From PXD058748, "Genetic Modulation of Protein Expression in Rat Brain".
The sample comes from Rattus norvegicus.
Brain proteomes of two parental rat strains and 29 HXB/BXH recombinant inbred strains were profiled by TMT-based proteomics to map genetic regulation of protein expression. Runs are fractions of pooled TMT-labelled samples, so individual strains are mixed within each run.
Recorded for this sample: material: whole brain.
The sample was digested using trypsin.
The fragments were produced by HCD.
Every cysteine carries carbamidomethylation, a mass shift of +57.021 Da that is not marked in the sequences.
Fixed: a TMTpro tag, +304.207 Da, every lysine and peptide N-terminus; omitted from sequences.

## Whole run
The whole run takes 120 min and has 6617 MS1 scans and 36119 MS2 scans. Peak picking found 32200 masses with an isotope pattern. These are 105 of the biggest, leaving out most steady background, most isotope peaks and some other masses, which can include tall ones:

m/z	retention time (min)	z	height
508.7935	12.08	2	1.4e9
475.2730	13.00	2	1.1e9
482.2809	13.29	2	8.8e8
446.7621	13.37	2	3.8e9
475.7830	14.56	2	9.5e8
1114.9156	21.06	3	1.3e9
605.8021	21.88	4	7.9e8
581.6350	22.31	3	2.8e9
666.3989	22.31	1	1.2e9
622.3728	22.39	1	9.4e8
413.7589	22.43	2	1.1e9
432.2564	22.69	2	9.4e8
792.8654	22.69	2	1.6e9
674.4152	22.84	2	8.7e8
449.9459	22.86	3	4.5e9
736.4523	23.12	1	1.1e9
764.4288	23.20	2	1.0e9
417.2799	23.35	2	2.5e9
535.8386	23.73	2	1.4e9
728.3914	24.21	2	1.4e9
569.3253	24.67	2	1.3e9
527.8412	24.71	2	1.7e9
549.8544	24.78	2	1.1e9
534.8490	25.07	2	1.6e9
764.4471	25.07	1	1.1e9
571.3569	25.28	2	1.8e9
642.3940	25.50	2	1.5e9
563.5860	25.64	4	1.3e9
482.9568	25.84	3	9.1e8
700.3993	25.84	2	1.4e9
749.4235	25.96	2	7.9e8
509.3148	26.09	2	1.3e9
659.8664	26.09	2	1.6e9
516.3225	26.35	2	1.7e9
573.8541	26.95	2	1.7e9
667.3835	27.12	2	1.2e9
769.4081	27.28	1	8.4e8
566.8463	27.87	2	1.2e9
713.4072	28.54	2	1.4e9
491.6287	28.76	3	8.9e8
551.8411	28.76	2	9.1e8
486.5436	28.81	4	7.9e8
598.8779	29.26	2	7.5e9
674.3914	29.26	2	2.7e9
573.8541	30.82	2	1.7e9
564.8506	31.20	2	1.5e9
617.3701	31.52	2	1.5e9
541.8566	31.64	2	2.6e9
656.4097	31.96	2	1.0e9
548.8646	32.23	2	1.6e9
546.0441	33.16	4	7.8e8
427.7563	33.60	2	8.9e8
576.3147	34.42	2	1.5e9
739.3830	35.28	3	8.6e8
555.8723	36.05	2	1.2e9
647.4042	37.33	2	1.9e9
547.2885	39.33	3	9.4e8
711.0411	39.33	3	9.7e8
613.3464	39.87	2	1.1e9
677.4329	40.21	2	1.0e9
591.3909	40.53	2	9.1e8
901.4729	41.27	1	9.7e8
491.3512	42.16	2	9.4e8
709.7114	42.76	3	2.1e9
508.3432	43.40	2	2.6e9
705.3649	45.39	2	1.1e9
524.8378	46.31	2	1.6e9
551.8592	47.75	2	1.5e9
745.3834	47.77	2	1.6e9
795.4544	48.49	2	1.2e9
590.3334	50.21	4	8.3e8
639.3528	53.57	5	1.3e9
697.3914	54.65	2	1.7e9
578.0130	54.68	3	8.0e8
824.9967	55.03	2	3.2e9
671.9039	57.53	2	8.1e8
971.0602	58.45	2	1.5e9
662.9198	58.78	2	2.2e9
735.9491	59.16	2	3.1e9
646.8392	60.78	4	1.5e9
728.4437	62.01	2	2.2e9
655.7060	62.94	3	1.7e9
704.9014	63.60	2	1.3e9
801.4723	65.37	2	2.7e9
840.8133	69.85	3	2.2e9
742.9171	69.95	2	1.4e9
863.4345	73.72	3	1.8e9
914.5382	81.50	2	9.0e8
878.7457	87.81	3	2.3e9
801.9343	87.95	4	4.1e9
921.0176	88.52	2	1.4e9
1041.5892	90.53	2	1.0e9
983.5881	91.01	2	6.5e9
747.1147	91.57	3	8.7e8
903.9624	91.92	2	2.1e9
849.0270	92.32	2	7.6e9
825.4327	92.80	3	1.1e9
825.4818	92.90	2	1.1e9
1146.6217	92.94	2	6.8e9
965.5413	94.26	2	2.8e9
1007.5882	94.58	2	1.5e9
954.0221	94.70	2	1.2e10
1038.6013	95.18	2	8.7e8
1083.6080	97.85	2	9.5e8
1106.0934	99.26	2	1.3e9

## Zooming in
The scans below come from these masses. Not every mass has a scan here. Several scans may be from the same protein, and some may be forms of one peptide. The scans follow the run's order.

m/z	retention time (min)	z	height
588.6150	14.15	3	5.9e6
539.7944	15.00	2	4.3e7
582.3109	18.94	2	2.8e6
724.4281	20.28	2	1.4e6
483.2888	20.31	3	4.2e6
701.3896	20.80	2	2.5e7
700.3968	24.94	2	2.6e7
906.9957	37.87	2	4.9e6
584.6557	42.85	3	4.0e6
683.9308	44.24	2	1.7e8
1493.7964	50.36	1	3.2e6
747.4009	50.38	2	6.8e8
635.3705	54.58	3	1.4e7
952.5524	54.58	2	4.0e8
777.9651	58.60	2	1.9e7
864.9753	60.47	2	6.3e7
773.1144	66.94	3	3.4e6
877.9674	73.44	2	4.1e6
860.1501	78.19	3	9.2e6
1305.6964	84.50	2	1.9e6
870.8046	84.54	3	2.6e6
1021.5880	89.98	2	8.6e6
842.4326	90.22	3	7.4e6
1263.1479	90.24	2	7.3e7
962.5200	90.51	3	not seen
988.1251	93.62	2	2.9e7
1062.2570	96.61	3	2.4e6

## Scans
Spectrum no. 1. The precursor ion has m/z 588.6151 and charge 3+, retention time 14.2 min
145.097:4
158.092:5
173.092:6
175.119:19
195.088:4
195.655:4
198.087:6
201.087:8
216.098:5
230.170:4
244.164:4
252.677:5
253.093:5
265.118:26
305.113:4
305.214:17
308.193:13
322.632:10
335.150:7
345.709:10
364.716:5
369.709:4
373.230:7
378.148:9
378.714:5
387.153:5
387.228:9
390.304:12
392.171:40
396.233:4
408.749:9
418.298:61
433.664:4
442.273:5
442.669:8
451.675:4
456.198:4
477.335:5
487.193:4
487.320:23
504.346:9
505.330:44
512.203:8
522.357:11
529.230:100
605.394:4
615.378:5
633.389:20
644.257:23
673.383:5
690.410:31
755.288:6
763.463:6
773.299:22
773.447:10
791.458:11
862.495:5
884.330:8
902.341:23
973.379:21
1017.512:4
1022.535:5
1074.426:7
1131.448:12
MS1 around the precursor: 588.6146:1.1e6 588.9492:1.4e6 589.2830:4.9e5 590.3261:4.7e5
Proposed peptide: LSQGTAEEDHGCR - 0.99
Source protein: C-type mannose receptor 2 (Mrc2, Q4TU93)
Explained peaks:
y4	529.230
b1	418.298
b2	505.330
y3	392.171
b4	690.410
y4++	265.118
y5	644.257
y7	902.341
b2-H2O	487.320
y6	773.299
y8	973.379
b3	633.389
y1	175.119
tag ion	305.214
a1	390.304
y10	1131.448
b5	791.458
y5++	322.632
b5-H2O	773.447
y6-H2O++	378.148
y7-H2O++	442.669
internal-AE	201.087
y7-H2O	884.330
y4-NH3	512.203
y2	335.150
y9	1074.426
internal-TA	173.092
y6-H2O	755.288
internal-SQ-H2O	198.087
a5	763.463
internal-SQ	216.098
y6++	387.153
internal-DH	253.093
b6	862.495
b3-H2O	615.378
a2	477.335
b4-NH3	673.383
y1-NH3	158.092
y7++	451.675
y8++	487.193
a3	605.394
internal-HG	195.088
internal-TA-CO	145.097

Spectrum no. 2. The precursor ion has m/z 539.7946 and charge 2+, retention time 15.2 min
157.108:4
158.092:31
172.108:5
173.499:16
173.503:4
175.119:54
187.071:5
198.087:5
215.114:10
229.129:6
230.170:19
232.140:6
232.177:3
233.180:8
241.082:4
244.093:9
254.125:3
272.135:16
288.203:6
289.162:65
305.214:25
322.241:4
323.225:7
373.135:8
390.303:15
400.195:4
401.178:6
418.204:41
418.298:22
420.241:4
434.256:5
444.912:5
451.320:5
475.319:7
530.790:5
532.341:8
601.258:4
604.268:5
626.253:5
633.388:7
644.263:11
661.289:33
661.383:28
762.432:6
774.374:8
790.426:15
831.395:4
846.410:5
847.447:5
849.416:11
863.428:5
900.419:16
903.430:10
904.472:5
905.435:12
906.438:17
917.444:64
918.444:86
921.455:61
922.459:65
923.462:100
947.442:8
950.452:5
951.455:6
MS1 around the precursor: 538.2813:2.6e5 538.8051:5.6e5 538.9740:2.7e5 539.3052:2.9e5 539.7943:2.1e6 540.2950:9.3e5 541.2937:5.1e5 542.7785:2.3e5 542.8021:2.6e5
Proposed peptide: IGGEEGGR - 0.99
Source protein: Sphingomyelin phosphodiesterase 3 (Smpd3, O35049)
Explained peaks:
y3	289.162
y1	175.119
y4	418.204
y7	661.289
y1-NH3	158.092
b4	661.383
tag ion	305.214
b1	418.298
y3-NH3	272.135
b5	790.426
a1	390.303
y7-NH3	644.263
y2-NH3	215.114
internal-GGE	244.093
b3	532.341
internal-GGEE	373.135
b2	475.319
a4	633.388
y4-NH3	401.178
y2	232.140
a5	762.432
y6	604.268
b6	847.447
b7	904.472
parent-H2O++	530.790
y4-H2O	400.195
y1-H2O	157.108

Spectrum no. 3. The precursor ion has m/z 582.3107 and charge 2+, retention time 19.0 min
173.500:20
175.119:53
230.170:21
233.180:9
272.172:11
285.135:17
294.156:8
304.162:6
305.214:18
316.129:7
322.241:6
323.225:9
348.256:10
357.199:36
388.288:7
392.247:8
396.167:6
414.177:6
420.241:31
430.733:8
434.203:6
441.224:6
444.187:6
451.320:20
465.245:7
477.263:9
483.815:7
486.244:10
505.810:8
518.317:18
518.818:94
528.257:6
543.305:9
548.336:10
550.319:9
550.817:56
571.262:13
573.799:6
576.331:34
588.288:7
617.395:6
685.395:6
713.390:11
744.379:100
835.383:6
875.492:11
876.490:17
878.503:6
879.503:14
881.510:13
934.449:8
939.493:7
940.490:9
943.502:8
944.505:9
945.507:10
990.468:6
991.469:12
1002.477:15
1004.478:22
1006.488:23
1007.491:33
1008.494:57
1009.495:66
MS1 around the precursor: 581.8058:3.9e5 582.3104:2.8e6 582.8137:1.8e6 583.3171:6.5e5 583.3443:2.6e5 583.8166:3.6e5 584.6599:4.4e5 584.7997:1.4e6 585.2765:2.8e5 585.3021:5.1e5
Proposed peptide: DGVHFER - 0.95
Source protein: Phosphoethanolamine/phosphocholine phosphatase 1 (Phospho1, G3V6P4)
Explained peaks:
y6	744.379
y1	175.119
b4++	357.199
b3	576.331
b1	420.241
tag ion	305.214
y4-NH3	571.262
b4	713.390
a3	548.336
b6-H2O++	486.244
b2	477.263
internal-GVH	294.156
b5++	430.733
a1	392.247
y4	588.288
a4	685.395
y3-NH3	434.203
internal-GVHF	441.224
y2	304.162
parent-NH3++	573.799
internal-HFE	414.177
internal-HFE-H2O	396.167

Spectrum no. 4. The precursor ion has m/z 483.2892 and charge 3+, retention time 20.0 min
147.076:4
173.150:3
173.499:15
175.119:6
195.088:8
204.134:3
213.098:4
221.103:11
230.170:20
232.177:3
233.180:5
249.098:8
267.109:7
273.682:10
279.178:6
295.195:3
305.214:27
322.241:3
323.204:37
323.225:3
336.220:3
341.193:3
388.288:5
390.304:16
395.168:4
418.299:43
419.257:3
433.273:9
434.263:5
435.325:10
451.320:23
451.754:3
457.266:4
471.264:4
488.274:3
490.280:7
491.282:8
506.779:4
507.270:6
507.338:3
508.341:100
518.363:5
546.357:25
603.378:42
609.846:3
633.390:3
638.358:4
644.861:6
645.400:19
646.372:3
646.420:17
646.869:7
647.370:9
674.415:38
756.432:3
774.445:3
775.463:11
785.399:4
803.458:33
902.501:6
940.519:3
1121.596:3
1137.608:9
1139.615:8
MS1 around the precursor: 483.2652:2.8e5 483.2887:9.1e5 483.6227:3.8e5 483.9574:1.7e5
Proposed peptide: LQGAEHGK - 0.99
Source protein: Cytoplasmic dynein 1 light intermediate chain 2 (Dync1li2, Q62698)
Explained peaks:
y2	508.341
b1	418.299
b3	603.378
b4	674.415
y3++	323.204
b5	803.458
tag ion	305.214
b2	546.357
y1	451.320
y3	645.400
a4	646.420
a1	390.304
a5	775.463
internal-EH-H2O	249.098
internal-HG	195.088
internal-EH	267.109
y6	902.501
y7-NH3++	507.270
a2	518.363
y7-H2O++	506.779
internal-GAEH	395.168
b6	940.519
y4-H2O	756.432
y6++	451.754
y4	774.445

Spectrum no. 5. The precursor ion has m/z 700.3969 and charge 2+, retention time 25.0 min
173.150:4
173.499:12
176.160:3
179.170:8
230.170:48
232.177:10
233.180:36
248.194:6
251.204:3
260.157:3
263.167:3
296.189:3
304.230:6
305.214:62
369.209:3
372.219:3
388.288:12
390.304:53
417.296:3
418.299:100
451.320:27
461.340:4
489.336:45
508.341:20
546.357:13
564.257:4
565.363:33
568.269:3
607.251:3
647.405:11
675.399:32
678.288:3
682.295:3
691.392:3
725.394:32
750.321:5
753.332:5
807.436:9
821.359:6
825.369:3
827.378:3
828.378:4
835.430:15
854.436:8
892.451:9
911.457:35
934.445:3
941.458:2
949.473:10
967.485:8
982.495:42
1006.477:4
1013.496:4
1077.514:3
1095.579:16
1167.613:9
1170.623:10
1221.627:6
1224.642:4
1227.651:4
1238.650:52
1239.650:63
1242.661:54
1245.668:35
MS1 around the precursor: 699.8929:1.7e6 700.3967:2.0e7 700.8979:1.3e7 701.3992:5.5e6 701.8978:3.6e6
Proposed peptide: LAGECGGK - 0.99
Source protein: Delta-1-pyrroline-5-carboxylate dehydrogenase, mitochondrial (Aldh4a1, P0C2X9)
Explained peaks:
b1	418.299
tag ion	305.214
a1	390.304
b2	489.336
y7	982.495
y6	911.457
y3	565.363
y4	725.394
b4	675.399
y1	451.320
y2	508.341
b5	835.430
b3	546.357
a4	647.405
b7	949.473
a5	807.436
b6	892.451
y5	854.436
a2	461.340
parent-H2O++	691.392

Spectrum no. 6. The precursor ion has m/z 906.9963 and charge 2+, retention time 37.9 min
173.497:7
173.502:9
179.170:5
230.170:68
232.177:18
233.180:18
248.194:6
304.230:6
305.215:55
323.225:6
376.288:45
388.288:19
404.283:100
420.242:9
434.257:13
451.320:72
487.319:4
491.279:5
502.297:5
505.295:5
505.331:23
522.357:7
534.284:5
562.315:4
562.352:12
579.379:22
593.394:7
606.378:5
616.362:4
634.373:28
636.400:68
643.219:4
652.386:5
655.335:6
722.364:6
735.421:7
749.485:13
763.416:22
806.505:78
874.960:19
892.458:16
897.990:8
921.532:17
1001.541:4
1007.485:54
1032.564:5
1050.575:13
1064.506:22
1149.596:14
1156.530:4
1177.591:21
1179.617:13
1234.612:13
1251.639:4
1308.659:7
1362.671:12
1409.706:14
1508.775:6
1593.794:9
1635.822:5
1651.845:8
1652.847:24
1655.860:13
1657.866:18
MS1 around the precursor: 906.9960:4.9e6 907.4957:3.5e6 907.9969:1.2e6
Proposed peptide: VTEEEDGLGQK - 0.99
Source protein: RCSD domain containing 1 (Rcsd1, A0A8I5YCC4)
Explained peaks:
b1	404.283
y5	806.505
y1	451.320
y3	636.400
tag ion	305.215
b6	1007.485
a1	376.288
b3	634.373
b2	505.331
b7	1064.506
b4	763.416
y2	579.379
b8	1177.591
y6	921.532
b5	892.458
y10	1409.706
a8	1149.596
y7	1050.575
b9	1234.612
y4	749.485
y8	1179.617
b10	1362.671
y2-NH3	562.352
parent-H2O++	897.990
a4	735.421
y9	1308.659
y7-H2O	1032.564
a3	606.378
b2-H2O	487.319
b3-H2O	616.362

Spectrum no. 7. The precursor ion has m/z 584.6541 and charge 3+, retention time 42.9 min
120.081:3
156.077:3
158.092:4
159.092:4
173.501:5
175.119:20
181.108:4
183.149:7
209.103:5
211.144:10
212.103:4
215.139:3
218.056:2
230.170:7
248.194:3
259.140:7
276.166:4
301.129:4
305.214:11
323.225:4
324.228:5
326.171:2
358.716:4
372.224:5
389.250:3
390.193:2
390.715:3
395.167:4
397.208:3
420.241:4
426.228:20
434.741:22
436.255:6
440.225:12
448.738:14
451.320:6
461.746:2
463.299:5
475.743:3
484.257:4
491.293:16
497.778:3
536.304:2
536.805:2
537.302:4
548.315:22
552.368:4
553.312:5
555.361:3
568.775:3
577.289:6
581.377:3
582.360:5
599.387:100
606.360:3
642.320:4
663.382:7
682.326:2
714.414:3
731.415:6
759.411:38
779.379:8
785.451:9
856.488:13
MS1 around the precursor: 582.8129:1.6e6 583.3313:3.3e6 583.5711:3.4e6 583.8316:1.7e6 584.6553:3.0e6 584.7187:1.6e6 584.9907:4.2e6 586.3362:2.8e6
Proposed peptide: WGPNHAADPIITR - 0.99
Source protein: ADP-ribose pyrophosphatase, mitochondrial (Nudt9, Q5XIG0)
Explained peaks:
y5	599.387
b4	759.411
b2	548.315
y1	175.119
b1	491.293
b5++	448.738
y8	856.488
b5-NH3++	440.225
tag ion	305.214
internal-PI	211.144
y7	785.451
internal-PI-CO	183.149
y2-NH3	259.140
a4	731.415
b8++	577.289
y5-NH3	582.360
internal-HA	209.103
a1	463.299
y3-NH3	372.224
internal-PII	324.228
b6++	484.257
internal-HA-CO	181.108
y2	276.166
W immonium	159.092
internal-HAAD	395.167
internal-PN	212.103
y1-NH3	158.092
internal-IT	215.139
y3	389.250
y6	714.414
b8-NH3++	568.775
b6-NH3++	475.743
y5-H2O	581.377
internal-ADPI	397.208
internal-DPI	326.171

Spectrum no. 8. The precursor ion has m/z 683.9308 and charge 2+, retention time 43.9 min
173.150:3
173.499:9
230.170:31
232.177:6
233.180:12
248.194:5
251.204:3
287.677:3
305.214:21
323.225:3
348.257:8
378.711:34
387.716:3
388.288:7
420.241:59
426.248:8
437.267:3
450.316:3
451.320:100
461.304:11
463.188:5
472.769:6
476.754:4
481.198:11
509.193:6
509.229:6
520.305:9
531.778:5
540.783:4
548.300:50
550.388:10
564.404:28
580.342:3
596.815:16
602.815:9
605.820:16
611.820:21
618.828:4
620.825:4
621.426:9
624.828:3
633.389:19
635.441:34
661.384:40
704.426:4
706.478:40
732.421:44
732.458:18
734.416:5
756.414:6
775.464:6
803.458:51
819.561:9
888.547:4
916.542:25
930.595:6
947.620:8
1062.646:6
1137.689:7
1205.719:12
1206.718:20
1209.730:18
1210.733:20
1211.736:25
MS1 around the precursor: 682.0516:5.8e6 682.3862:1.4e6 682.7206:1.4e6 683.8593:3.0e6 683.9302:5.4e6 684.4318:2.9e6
Proposed peptide: DQIAAIK - 0.99
Source protein: Inactive dipeptidyl peptidase 10 (Dpp10, Q6Q629)
Explained peaks:
y1	451.320
b1	420.241
b5	803.458
b2	548.300
b4	732.421
y4	706.478
b3	661.384
y3	635.441
y2	564.404
b6	916.542
tag ion	305.214
a3	633.389
a2	520.305
y5	819.561
y6	947.620
a5	775.464
y6-NH3	930.595
a4	704.426
a6	888.547

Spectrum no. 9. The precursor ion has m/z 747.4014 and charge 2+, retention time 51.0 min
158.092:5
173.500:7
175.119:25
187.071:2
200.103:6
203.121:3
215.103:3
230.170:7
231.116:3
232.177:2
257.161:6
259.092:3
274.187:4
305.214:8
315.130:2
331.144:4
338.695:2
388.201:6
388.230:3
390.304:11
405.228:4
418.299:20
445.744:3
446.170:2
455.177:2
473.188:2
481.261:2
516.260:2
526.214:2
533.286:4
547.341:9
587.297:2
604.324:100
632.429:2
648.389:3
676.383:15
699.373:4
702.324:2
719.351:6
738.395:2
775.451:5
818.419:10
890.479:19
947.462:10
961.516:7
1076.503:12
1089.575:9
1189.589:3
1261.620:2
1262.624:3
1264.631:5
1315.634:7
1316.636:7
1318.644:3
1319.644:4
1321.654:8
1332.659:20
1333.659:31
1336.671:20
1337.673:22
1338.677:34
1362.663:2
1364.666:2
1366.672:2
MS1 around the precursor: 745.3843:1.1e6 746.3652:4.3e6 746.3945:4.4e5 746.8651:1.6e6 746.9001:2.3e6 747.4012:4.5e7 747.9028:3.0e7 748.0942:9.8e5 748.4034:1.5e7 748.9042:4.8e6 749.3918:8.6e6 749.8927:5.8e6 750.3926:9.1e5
Proposed peptide: IEEVDAQMVR - 0.99
Source protein: Cytochrome b-c1 complex subunit 1, mitochondrial (Uqcrc1, Q68FY0)
Explained peaks:
y5	604.324
y1	175.119
b1	418.299
b5	890.479
b3	676.383
y9	1076.503
a1	390.304
y8	947.462
y7	818.419
b2	547.341
b7	1089.575
tag ion	305.214
b6	961.516
internal-AQ	200.103
y3-NH3	388.201
y2-NH3	257.161
y6	719.351
b4	775.451
y1-NH3	158.092
y3	405.228
internal-AQM	331.144
y2	274.187
y4	533.286
internal-MV-CO	203.121
internal-VD	215.103
internal-MV	231.116
internal-EE	259.092
a3	648.389
y6-NH3	702.324
y5-NH3	587.297
internal-EEVD	473.188
internal-DAQ	315.130
internal-DA	187.071
internal-DAQM	446.170
parent-H2O++	738.395
y4-NH3	516.260

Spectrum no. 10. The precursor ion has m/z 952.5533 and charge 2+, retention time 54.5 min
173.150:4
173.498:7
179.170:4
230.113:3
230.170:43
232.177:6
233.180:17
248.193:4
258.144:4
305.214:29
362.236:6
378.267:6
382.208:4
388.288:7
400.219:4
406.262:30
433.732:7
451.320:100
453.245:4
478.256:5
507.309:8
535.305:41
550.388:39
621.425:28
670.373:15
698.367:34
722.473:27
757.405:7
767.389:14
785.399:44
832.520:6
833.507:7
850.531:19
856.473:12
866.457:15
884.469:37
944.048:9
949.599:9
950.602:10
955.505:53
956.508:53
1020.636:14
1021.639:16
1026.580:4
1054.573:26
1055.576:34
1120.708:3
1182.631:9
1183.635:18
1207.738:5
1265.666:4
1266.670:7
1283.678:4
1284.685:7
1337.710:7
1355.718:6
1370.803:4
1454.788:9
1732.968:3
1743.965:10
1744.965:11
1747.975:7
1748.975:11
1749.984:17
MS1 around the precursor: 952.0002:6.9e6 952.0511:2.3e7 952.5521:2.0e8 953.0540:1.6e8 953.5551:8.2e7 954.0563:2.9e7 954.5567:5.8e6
Proposed peptide: TEYSVAVQTAVK - 0.99
Source protein: Phytanoyl-CoA hydroxylase-interacting protein (Phyhip, Q568Z9)
Explained peaks:
y1	451.320
b6 isotope	956.508
b6	955.505
b4	785.399
b2	535.305
y2	550.388
b5	884.469
b3	698.367
b7 isotope	1055.576
b1	406.262
tag ion	305.214
y3	621.425
y4	722.473
b7	1054.573
y5	850.531
y7 isotope	1021.639
b5-H2O	866.457
a3	670.373
b4-H2O	767.389
y7	1020.636
a5	856.473
y6 isotope	950.602
y6	949.599
b8	1182.631
a2	507.309
y5-NH3	833.507
a4	757.405
y5-H2O	832.520
a1	378.267
internal-SVA	258.144
b9	1283.678
internal-AVQT	400.219
b9-H2O	1265.666
a7	1026.580
internal-QT	230.113

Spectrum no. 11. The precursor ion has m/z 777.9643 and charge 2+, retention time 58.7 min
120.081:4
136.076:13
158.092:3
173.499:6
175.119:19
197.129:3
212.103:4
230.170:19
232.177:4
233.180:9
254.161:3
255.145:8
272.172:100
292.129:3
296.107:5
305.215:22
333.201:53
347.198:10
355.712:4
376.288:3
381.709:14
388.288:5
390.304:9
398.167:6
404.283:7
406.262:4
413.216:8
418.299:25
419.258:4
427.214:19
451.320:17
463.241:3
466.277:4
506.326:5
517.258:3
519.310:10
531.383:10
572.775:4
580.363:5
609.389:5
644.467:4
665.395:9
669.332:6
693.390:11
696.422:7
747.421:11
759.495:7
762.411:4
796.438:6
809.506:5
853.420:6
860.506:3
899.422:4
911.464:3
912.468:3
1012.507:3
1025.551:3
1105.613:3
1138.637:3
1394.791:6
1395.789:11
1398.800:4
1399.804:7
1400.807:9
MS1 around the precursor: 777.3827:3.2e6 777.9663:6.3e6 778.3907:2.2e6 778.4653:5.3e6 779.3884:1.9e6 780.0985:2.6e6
Proposed peptide: LILDSEEK - 0.90
Source protein: FAD synthase (rCG_62600, A6J6F7)
Explained peaks:
b1	418.299
tag ion	305.215
y1	451.320
b2	531.383
a1	390.304
b4	759.495
y4	796.438
y2	580.363
b3	644.467
y5	911.464
Probably co-isolated: VDIDISGTK (2+), giving b2 519.310, y3 609.389, y4 696.422, b4 747.421, y5 809.506, b5 860.506, b8 1105.613

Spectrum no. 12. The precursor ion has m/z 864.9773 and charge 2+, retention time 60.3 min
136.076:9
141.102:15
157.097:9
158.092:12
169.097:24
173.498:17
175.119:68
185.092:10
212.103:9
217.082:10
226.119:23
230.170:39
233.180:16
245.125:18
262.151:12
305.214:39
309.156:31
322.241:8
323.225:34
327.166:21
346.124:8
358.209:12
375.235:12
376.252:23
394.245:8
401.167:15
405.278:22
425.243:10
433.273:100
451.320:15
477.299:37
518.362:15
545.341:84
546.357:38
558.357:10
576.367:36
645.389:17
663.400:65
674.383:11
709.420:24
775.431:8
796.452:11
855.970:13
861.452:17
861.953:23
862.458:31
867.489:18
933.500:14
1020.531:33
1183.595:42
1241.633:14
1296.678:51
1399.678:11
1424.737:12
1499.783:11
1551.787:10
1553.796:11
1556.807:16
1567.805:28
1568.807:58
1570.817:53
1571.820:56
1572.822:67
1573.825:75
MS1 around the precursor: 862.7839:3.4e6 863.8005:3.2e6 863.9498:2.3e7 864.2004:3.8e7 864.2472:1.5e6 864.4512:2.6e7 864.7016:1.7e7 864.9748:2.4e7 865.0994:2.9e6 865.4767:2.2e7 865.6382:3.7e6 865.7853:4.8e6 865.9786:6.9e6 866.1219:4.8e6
Proposed peptide: QLYSASTEGLLSR - 0.99
Source protein: Inactive dipeptidyl peptidase 10 (Dpp10, Q6Q629)
Explained peaks:
b1	433.273
y5	545.341
y1	175.119
y12	1296.678
y11	1183.595
tag ion	305.214
b2	546.357
y10	1020.531
y8	862.458
b3	709.420
a1	405.278
b5	867.489
y2-NH3	245.125
a2	518.362
b9	1241.633
y9	933.500
parent-H2O++	855.970
y3	375.235
y1-NH3	158.092
y2	262.151
y3-NH3	358.209
y6	674.383
b4	796.452
Y immonium	136.076
y7	775.431

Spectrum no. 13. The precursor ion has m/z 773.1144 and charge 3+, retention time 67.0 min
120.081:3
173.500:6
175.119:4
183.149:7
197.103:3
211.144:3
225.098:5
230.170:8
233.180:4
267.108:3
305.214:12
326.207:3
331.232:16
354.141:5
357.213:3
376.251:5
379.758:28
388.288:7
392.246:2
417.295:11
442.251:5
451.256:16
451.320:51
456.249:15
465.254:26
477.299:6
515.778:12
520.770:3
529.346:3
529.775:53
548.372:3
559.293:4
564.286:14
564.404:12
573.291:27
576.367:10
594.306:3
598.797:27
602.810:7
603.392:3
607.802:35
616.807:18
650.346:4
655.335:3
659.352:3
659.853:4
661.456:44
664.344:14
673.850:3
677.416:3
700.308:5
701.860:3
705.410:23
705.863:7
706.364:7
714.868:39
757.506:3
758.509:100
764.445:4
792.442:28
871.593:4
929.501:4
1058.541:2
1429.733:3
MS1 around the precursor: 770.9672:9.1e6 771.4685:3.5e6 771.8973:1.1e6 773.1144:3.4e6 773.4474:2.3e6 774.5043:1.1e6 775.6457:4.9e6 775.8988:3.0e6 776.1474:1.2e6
Proposed peptide: ATVESHESSLTLPPIK - 0.99
Source protein: [Pyruvate dehydrogenase (acetyl-transferring)] kinase isozyme 2, mitochondrial (Pdk2, Q64536)
Explained peaks:
y4	758.509
b7++	529.775
y1	451.320
y3	661.456
b11-H2O++	714.868
b9-H2O++	607.802
y4++	379.758
b5	792.442
b8++	573.291
b6++	465.254
b4	705.410
b9++	616.807
y3++	331.232
b6-H2O++	456.249
b8-H2O++	564.286
b10-H2O++	664.344
y2	564.404
tag ion	305.214
b3	576.367
internal-LP-CO	183.149
b2	477.299
internal-ESH	354.141
b1	376.251
internal-SH	225.098
b6	929.501
a5	764.445
y5	871.593
internal-HE	267.108
internal-LP	211.144
b7-H2O++	520.770
internal-SH-CO	197.103
a3	548.372
a4	677.416
b7	1058.541

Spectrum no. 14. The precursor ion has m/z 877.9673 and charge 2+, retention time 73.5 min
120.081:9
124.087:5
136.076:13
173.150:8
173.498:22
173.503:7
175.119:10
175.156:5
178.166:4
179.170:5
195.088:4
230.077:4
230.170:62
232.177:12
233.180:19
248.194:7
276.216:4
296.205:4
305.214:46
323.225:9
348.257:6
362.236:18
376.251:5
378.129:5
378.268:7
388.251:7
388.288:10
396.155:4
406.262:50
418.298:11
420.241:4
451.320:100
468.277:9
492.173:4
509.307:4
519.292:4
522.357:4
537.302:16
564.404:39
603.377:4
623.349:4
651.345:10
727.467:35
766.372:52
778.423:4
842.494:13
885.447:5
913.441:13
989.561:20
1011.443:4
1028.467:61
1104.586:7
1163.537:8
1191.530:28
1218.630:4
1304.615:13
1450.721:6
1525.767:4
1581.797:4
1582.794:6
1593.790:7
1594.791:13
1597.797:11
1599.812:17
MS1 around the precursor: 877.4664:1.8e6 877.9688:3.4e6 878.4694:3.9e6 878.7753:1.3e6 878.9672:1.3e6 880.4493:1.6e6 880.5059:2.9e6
Proposed peptide: TMNDFDYLK - 0.99
Source protein: RAC-gamma serine/threonine-protein kinase (Akt3, Q63484) (or a close relative)
Explained peaks:
y1	451.320
b6	1028.467
b4	766.372
b1	406.262
tag ion	305.214
y2	564.404
y3	727.467
b7	1191.530
y5	989.561
b2	537.302
y4	842.494
b8	1304.615
Y immonium	136.076
b5	913.441
b3	651.345
F immonium	120.081
a7	1163.537
a1	378.268
y6	1104.586
a5	885.447
internal-DFD	378.129
a2	509.307
internal-ND	230.077
a3	623.349
b2-H2O	519.292
internal-NDFD	492.173
y7	1218.630
b6-NH3	1011.443

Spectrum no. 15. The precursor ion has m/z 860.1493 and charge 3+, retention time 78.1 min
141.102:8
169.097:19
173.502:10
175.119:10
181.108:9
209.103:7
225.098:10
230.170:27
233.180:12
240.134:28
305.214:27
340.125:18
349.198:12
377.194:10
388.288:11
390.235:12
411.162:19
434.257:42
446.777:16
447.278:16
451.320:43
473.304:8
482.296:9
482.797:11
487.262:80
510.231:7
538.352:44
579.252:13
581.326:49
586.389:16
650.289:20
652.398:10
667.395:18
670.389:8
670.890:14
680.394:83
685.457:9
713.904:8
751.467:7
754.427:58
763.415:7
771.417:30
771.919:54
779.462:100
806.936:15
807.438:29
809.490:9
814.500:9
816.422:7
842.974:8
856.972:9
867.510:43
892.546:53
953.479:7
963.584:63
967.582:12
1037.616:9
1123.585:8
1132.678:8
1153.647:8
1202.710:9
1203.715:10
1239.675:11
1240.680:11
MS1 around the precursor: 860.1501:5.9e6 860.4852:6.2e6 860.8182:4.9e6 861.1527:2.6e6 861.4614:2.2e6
Proposed peptide: EFVVIAPAAHSDAVLSESK - 0.99
Source protein: Rab3 GTPase-activating protein catalytic subunit (Rab3gap1, F1LP59)
Explained peaks:
b4	779.462
b3	680.394
b6	963.584
y4	754.427
b12++ isotope	771.919
b5	892.546
b2	581.326
y2	538.352
y5	867.510
y1	451.320
b1	434.257
b12++	771.417
b13++ isotope	807.438
internal-APA	240.134
tag ion	305.214
internal-AP	169.097
internal-AHSD	411.162
y3	667.395
internal-HSD	340.125
b13++	806.936
internal-PAAHSD	579.252
y9 isotope	1240.680
y9	1239.675
internal-HS	225.098
a3	652.398
b9 isotope	1203.715
internal-PAAH	377.194
y7	1037.616
b9	1202.710
internal-AH-CO	181.108
internal-AP-CO	141.102
b10++	670.389
b11++	713.904
internal-AH	209.103
a4	751.467

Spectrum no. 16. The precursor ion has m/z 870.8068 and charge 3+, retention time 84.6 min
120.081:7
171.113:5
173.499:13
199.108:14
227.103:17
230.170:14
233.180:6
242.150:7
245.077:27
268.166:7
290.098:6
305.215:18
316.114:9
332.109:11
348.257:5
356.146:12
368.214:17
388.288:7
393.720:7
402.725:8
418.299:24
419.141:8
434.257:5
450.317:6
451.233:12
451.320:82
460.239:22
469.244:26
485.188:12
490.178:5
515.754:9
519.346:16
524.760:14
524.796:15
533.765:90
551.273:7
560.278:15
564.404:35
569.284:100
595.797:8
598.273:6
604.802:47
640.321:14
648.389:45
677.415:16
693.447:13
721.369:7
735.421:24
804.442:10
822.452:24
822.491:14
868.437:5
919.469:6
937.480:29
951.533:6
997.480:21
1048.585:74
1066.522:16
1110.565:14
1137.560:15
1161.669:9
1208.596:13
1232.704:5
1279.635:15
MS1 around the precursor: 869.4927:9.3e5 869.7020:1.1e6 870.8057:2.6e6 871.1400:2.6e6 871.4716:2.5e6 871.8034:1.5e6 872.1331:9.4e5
Proposed peptide: LTESSDEAAAVALPEEELK - 0.99
Source protein: Rab3 GTPase-activating protein catalytic subunit (Rab3gap1, F1LP59)
Explained peaks:
y1	451.320
y6	1048.585
b3	648.389
y2	564.404
b6	937.480
internal-DE	245.077
b4	735.421
b1	418.299
b5	822.452
tag ion	305.215
internal-PE	227.103
b2	519.346
b7	1066.522
y6++	524.796
b10	1279.635
b8	1137.560
y4	822.491
internal-PE-CO	199.108
y3	693.447
b9	1208.596
internal-PEE	356.146
internal-PEEE	485.188
internal-SDE	332.109
b5-H2O	804.442
y7	1161.669
internal-DEA	316.114
internal-ESSD	419.141
internal-AAV	242.150
y5	951.533
b6-H2O	919.469
internal-SSD	290.098
internal-PEEEL	598.273
y8	1232.704
internal-AV	171.113

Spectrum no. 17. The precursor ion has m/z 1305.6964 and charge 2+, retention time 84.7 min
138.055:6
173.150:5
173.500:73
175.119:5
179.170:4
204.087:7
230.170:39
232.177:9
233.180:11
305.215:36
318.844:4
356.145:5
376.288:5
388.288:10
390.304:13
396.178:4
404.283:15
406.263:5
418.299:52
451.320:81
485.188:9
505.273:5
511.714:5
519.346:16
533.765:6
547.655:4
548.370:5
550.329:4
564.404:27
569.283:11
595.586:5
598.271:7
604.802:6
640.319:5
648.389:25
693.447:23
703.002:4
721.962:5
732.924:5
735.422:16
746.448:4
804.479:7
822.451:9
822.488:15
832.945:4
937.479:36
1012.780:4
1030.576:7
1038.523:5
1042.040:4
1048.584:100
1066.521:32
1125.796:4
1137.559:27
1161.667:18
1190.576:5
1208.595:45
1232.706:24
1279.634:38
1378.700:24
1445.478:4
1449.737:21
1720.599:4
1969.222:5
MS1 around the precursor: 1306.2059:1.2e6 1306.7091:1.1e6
Same neutral mass as scan 16, at another charge and at about the same time. Shared peaks include that scan's b10, y1, y2, y3, y4, y6, y7 and y8.
Proposed peptide: LTESSDEAAAVALPEEELK - 0.90
Source protein: Rab3 GTPase-activating protein catalytic subunit (Rab3gap1, F1LP59)
Explained peaks:
y6	1048.584
y1	451.320
b1	418.299
b9	1208.595
b10	1279.634
b6	937.479
tag ion	305.215
b7	1066.521
b8	1137.559
y2	564.404
b3	648.389
b11	1378.700
y8	1232.706
y3	693.447
b12	1449.737
y7	1161.667
b2	519.346
b4	735.422
y4	822.488
a1	390.304
b5	822.451
internal-PEEE	485.188
internal-PEEEL	598.271
y6-H2O	1030.576
y4-H2O	804.479
b9-H2O	1190.576
internal-PEE	356.145
a7	1038.523

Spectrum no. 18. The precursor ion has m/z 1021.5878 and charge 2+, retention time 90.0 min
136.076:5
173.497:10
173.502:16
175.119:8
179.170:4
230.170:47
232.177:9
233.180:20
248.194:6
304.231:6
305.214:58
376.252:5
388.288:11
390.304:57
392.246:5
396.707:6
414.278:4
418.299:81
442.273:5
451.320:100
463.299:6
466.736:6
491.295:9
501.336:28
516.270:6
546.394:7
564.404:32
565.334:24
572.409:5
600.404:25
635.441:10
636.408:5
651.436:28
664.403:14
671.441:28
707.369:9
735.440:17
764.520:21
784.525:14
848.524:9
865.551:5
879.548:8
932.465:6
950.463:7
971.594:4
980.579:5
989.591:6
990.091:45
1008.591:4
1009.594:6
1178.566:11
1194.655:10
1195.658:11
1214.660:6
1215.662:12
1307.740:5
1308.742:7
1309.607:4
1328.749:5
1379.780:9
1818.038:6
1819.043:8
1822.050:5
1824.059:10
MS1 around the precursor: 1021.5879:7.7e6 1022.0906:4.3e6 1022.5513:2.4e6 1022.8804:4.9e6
Proposed peptide: IM[+15.9949]VALGEEDLSIK - 0.99
Source protein: [Pyruvate dehydrogenase (acetyl-transferring)] kinase isozyme 2, mitochondrial (Pdk2, Q64536)
Explained peaks:
y1	451.320
b1	418.299
tag ion	305.214
a1	390.304
y2	564.404
b2-CH4SO	501.336
y3	651.436
b4-CH4SO	671.441
b3-CH4SO	600.404
b2	565.334
y4	764.520
b4	735.440
b5-CH4SO	784.525
b3	664.403
y8 isotope	1195.658
y8	1194.655
b5	848.524
y5	879.548
y9 isotope	1308.742
y2-H2O	546.394
b9-CH4SO	1214.660
parent-CH4SO++	989.591
a3	636.408
y9	1307.740
y6	1008.591

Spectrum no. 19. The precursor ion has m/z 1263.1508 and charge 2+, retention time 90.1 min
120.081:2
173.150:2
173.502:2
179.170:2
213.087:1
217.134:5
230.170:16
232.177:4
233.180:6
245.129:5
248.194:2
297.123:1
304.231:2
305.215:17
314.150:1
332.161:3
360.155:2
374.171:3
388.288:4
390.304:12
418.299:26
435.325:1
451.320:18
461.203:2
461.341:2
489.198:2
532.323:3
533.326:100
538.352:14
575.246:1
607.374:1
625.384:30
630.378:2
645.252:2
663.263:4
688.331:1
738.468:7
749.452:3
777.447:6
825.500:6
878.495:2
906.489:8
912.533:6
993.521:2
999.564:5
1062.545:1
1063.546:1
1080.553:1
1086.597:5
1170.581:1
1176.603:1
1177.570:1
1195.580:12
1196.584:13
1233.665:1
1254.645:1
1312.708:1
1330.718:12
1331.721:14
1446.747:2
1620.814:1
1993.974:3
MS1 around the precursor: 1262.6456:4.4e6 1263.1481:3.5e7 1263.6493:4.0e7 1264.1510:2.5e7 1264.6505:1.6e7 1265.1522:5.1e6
Proposed peptide: LDPFESSDPFSSSSISSK - 0.99
Source protein: Epidermal growth factor receptor substrate 15-like 1 (Eps15l1, A0A8I6A726)
Explained peaks:
b2	533.326
y3	625.384
b1	418.299
y1	451.320
tag ion	305.215
y2	538.352
y10 isotope	1331.721
b8 isotope	1196.584
y10	1330.718
a1	390.304
b8	1195.580
b5	906.489
y4	738.468
b4	777.447
y6	912.533
y5	825.500
y7	999.564
internal-PF-CO	217.134
y8	1086.597
internal-PF	245.129
internal-PFESSD	663.263
internal-PFE	374.171
a4	749.452
internal-PFS	332.161
b6	993.521
F immonium	120.081
internal-DPF	360.155
b3	630.378
internal-PFES	461.203
internal-DPFE	489.198
a5	878.495
b8-H2O	1177.570
y10-H2O	1312.708
internal-DP	213.087
internal-PFS-H2O	314.150
y3-H2O	607.374
b7-H2O isotope	1063.546
b7	1080.553
b7-H2O	1062.545
parent-NH3++	1254.645
y9	1233.665

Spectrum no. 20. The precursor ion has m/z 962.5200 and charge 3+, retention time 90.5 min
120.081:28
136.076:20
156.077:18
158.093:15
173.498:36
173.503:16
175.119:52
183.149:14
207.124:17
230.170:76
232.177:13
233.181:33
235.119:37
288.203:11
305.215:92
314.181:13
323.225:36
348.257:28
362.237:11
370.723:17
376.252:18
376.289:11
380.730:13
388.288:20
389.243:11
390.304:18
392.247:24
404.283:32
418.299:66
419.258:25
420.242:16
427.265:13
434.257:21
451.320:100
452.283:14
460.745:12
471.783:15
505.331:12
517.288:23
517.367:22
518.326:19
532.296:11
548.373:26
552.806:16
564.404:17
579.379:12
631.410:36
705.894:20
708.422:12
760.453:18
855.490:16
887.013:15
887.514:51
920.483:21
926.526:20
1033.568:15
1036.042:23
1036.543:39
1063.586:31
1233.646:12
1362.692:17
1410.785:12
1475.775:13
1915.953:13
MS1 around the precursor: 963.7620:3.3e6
Proposed peptide: LVNECLAEELPHIHAFEQK - 0.99
Source protein: BolA-like protein 2 (Bola2, D4A9P7)
Explained peaks:
y1	451.320
tag ion	305.215
b1	418.299
b3	631.410
y6	1063.586
F immonium	120.081
b2	517.367
b5	920.483
y5	926.526
y9++	705.894
a1	390.304
b4	760.453
b9	1362.692
y4	855.490
b6	1033.568
b10	1475.775
b8	1233.646
y2	579.379
y9	1410.785
y3	708.422
y6++	532.296

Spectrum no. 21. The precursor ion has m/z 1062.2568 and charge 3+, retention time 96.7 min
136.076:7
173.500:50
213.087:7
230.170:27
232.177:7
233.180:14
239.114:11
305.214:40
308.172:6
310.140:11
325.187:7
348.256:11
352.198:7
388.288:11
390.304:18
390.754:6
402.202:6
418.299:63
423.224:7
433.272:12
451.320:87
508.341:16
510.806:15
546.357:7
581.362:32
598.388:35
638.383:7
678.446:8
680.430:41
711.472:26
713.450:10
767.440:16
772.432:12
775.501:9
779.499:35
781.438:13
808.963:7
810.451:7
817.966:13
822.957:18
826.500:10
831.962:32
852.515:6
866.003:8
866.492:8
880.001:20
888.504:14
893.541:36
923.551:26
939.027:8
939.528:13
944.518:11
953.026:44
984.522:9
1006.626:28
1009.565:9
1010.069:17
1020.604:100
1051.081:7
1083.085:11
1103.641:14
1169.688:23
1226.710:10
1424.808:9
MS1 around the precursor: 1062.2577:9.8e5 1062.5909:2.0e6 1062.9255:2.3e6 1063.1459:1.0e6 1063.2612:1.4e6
Proposed peptide: LYVVNLYGPTHTLELM[+15.9949]PPDIFK - 0.99
Source protein: Inactive dipeptidyl peptidase 10 (Dpp10, Q6Q629)
Explained peaks:
y6	1020.604
y1	451.320
b1	418.299
b14++	953.026
b3	680.430
tag ion	305.214
b5	893.541
b4	779.499
y2	598.388
b2	581.362
b12++	831.962
b6	1006.626
y3	711.472
y5	923.551
b7	1169.688
b12-H2O++	822.957
a1	390.304
b15++ isotope	1010.069
y6++	510.806
b13++	888.504
y7-CH4SO	1103.641
b11++	781.438
b11-H2O++	772.432
internal-PPD	310.140
internal-TH	239.114
b16++	1083.085
b14-NH3++	944.518
y4	826.500
b8	1226.710
b10	1424.808
b15++	1009.565
Y immonium	136.076
internal-PD	213.087
internal-PPDI	423.224
internal-HTL	352.198

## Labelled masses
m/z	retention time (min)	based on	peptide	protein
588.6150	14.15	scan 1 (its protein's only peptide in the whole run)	LSQGTAEEDHGCR	Mrc2 (rests on one peptide)
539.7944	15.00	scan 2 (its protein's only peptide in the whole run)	IGGEEGGR	Smpd3 (rests on one peptide)
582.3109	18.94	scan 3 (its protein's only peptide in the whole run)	DGVHFER	Phospho1 (rests on one peptide)
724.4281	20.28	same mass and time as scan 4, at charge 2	LQGAEHGK	Dync1li2
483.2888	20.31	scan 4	LQGAEHGK	Dync1li2
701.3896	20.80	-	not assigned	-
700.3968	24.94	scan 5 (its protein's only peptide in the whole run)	LAGECGGK	Aldh4a1 (rests on one peptide)
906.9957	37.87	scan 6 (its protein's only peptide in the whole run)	VTEEEDGLGQK	Rcsd1 (rests on one peptide)
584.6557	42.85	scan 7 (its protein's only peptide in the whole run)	WGPNHAADPIITR	Nudt9 (rests on one peptide)
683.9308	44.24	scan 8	DQIAAIK	Dpp10
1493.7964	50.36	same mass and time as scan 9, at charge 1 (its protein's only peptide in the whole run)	IEEVDAQMVR	Uqcrc1 (rests on one peptide)
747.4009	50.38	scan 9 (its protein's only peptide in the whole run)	IEEVDAQMVR	Uqcrc1 (rests on one peptide)
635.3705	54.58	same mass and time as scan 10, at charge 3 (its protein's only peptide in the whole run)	TEYSVAVQTAVK	Phyhip (rests on one peptide)
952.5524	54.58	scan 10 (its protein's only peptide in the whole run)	TEYSVAVQTAVK	Phyhip (rests on one peptide)
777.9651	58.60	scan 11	LILDSEEK	FAD synthase (A6J6F7)
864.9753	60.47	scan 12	QLYSASTEGLLSR	Dpp10
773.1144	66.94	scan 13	ATVESHESSLTLPPIK	Pdk2
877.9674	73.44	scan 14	TMNDFDYLK	Akt3 (or a close relative)
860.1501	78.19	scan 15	EFVVIAPAAHSDAVLSESK	Rab3gap1
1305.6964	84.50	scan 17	LTESSDEAAAVALPEEELK	Rab3gap1
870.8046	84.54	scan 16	LTESSDEAAAVALPEEELK	Rab3gap1
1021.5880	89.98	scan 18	IM[+15.9949]VALGEEDLSIK	Pdk2
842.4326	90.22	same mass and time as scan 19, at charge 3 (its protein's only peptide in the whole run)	LDPFESSDPFSSSSISSK	Eps15l1 (rests on one peptide)
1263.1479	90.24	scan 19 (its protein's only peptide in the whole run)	LDPFESSDPFSSSSISSK	Eps15l1 (rests on one peptide)
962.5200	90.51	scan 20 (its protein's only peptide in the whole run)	LVNECLAEELPHIHAFEQK	Bola2 (rests on one peptide)
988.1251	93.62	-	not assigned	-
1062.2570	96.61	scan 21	LYVVNLYGPTHTLELM[+15.9949]PPDIFK	Dpp10

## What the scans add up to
- Scans 8, 12 and 21: 3 peptides of Inactive dipeptidyl peptidase 10 (Dpp10, Q6Q629). These scans cover residues 294-315, 451-463 and 626-632 of its 796 residues.
- Scans 13 and 18: 2 peptides of [Pyruvate dehydrogenase (acetyl-transferring)] kinase isozyme 2, mitochondrial (Pdk2, Q64536). These scans cover residues 259-287 of its 407 residues.
- Scans 15, 16 and 17: 2 peptides of Rab3 GTPase-activating protein catalytic subunit (Rab3gap1, F1LP59). These scans cover residues 152-170 and 930-948 of its 1014 residues.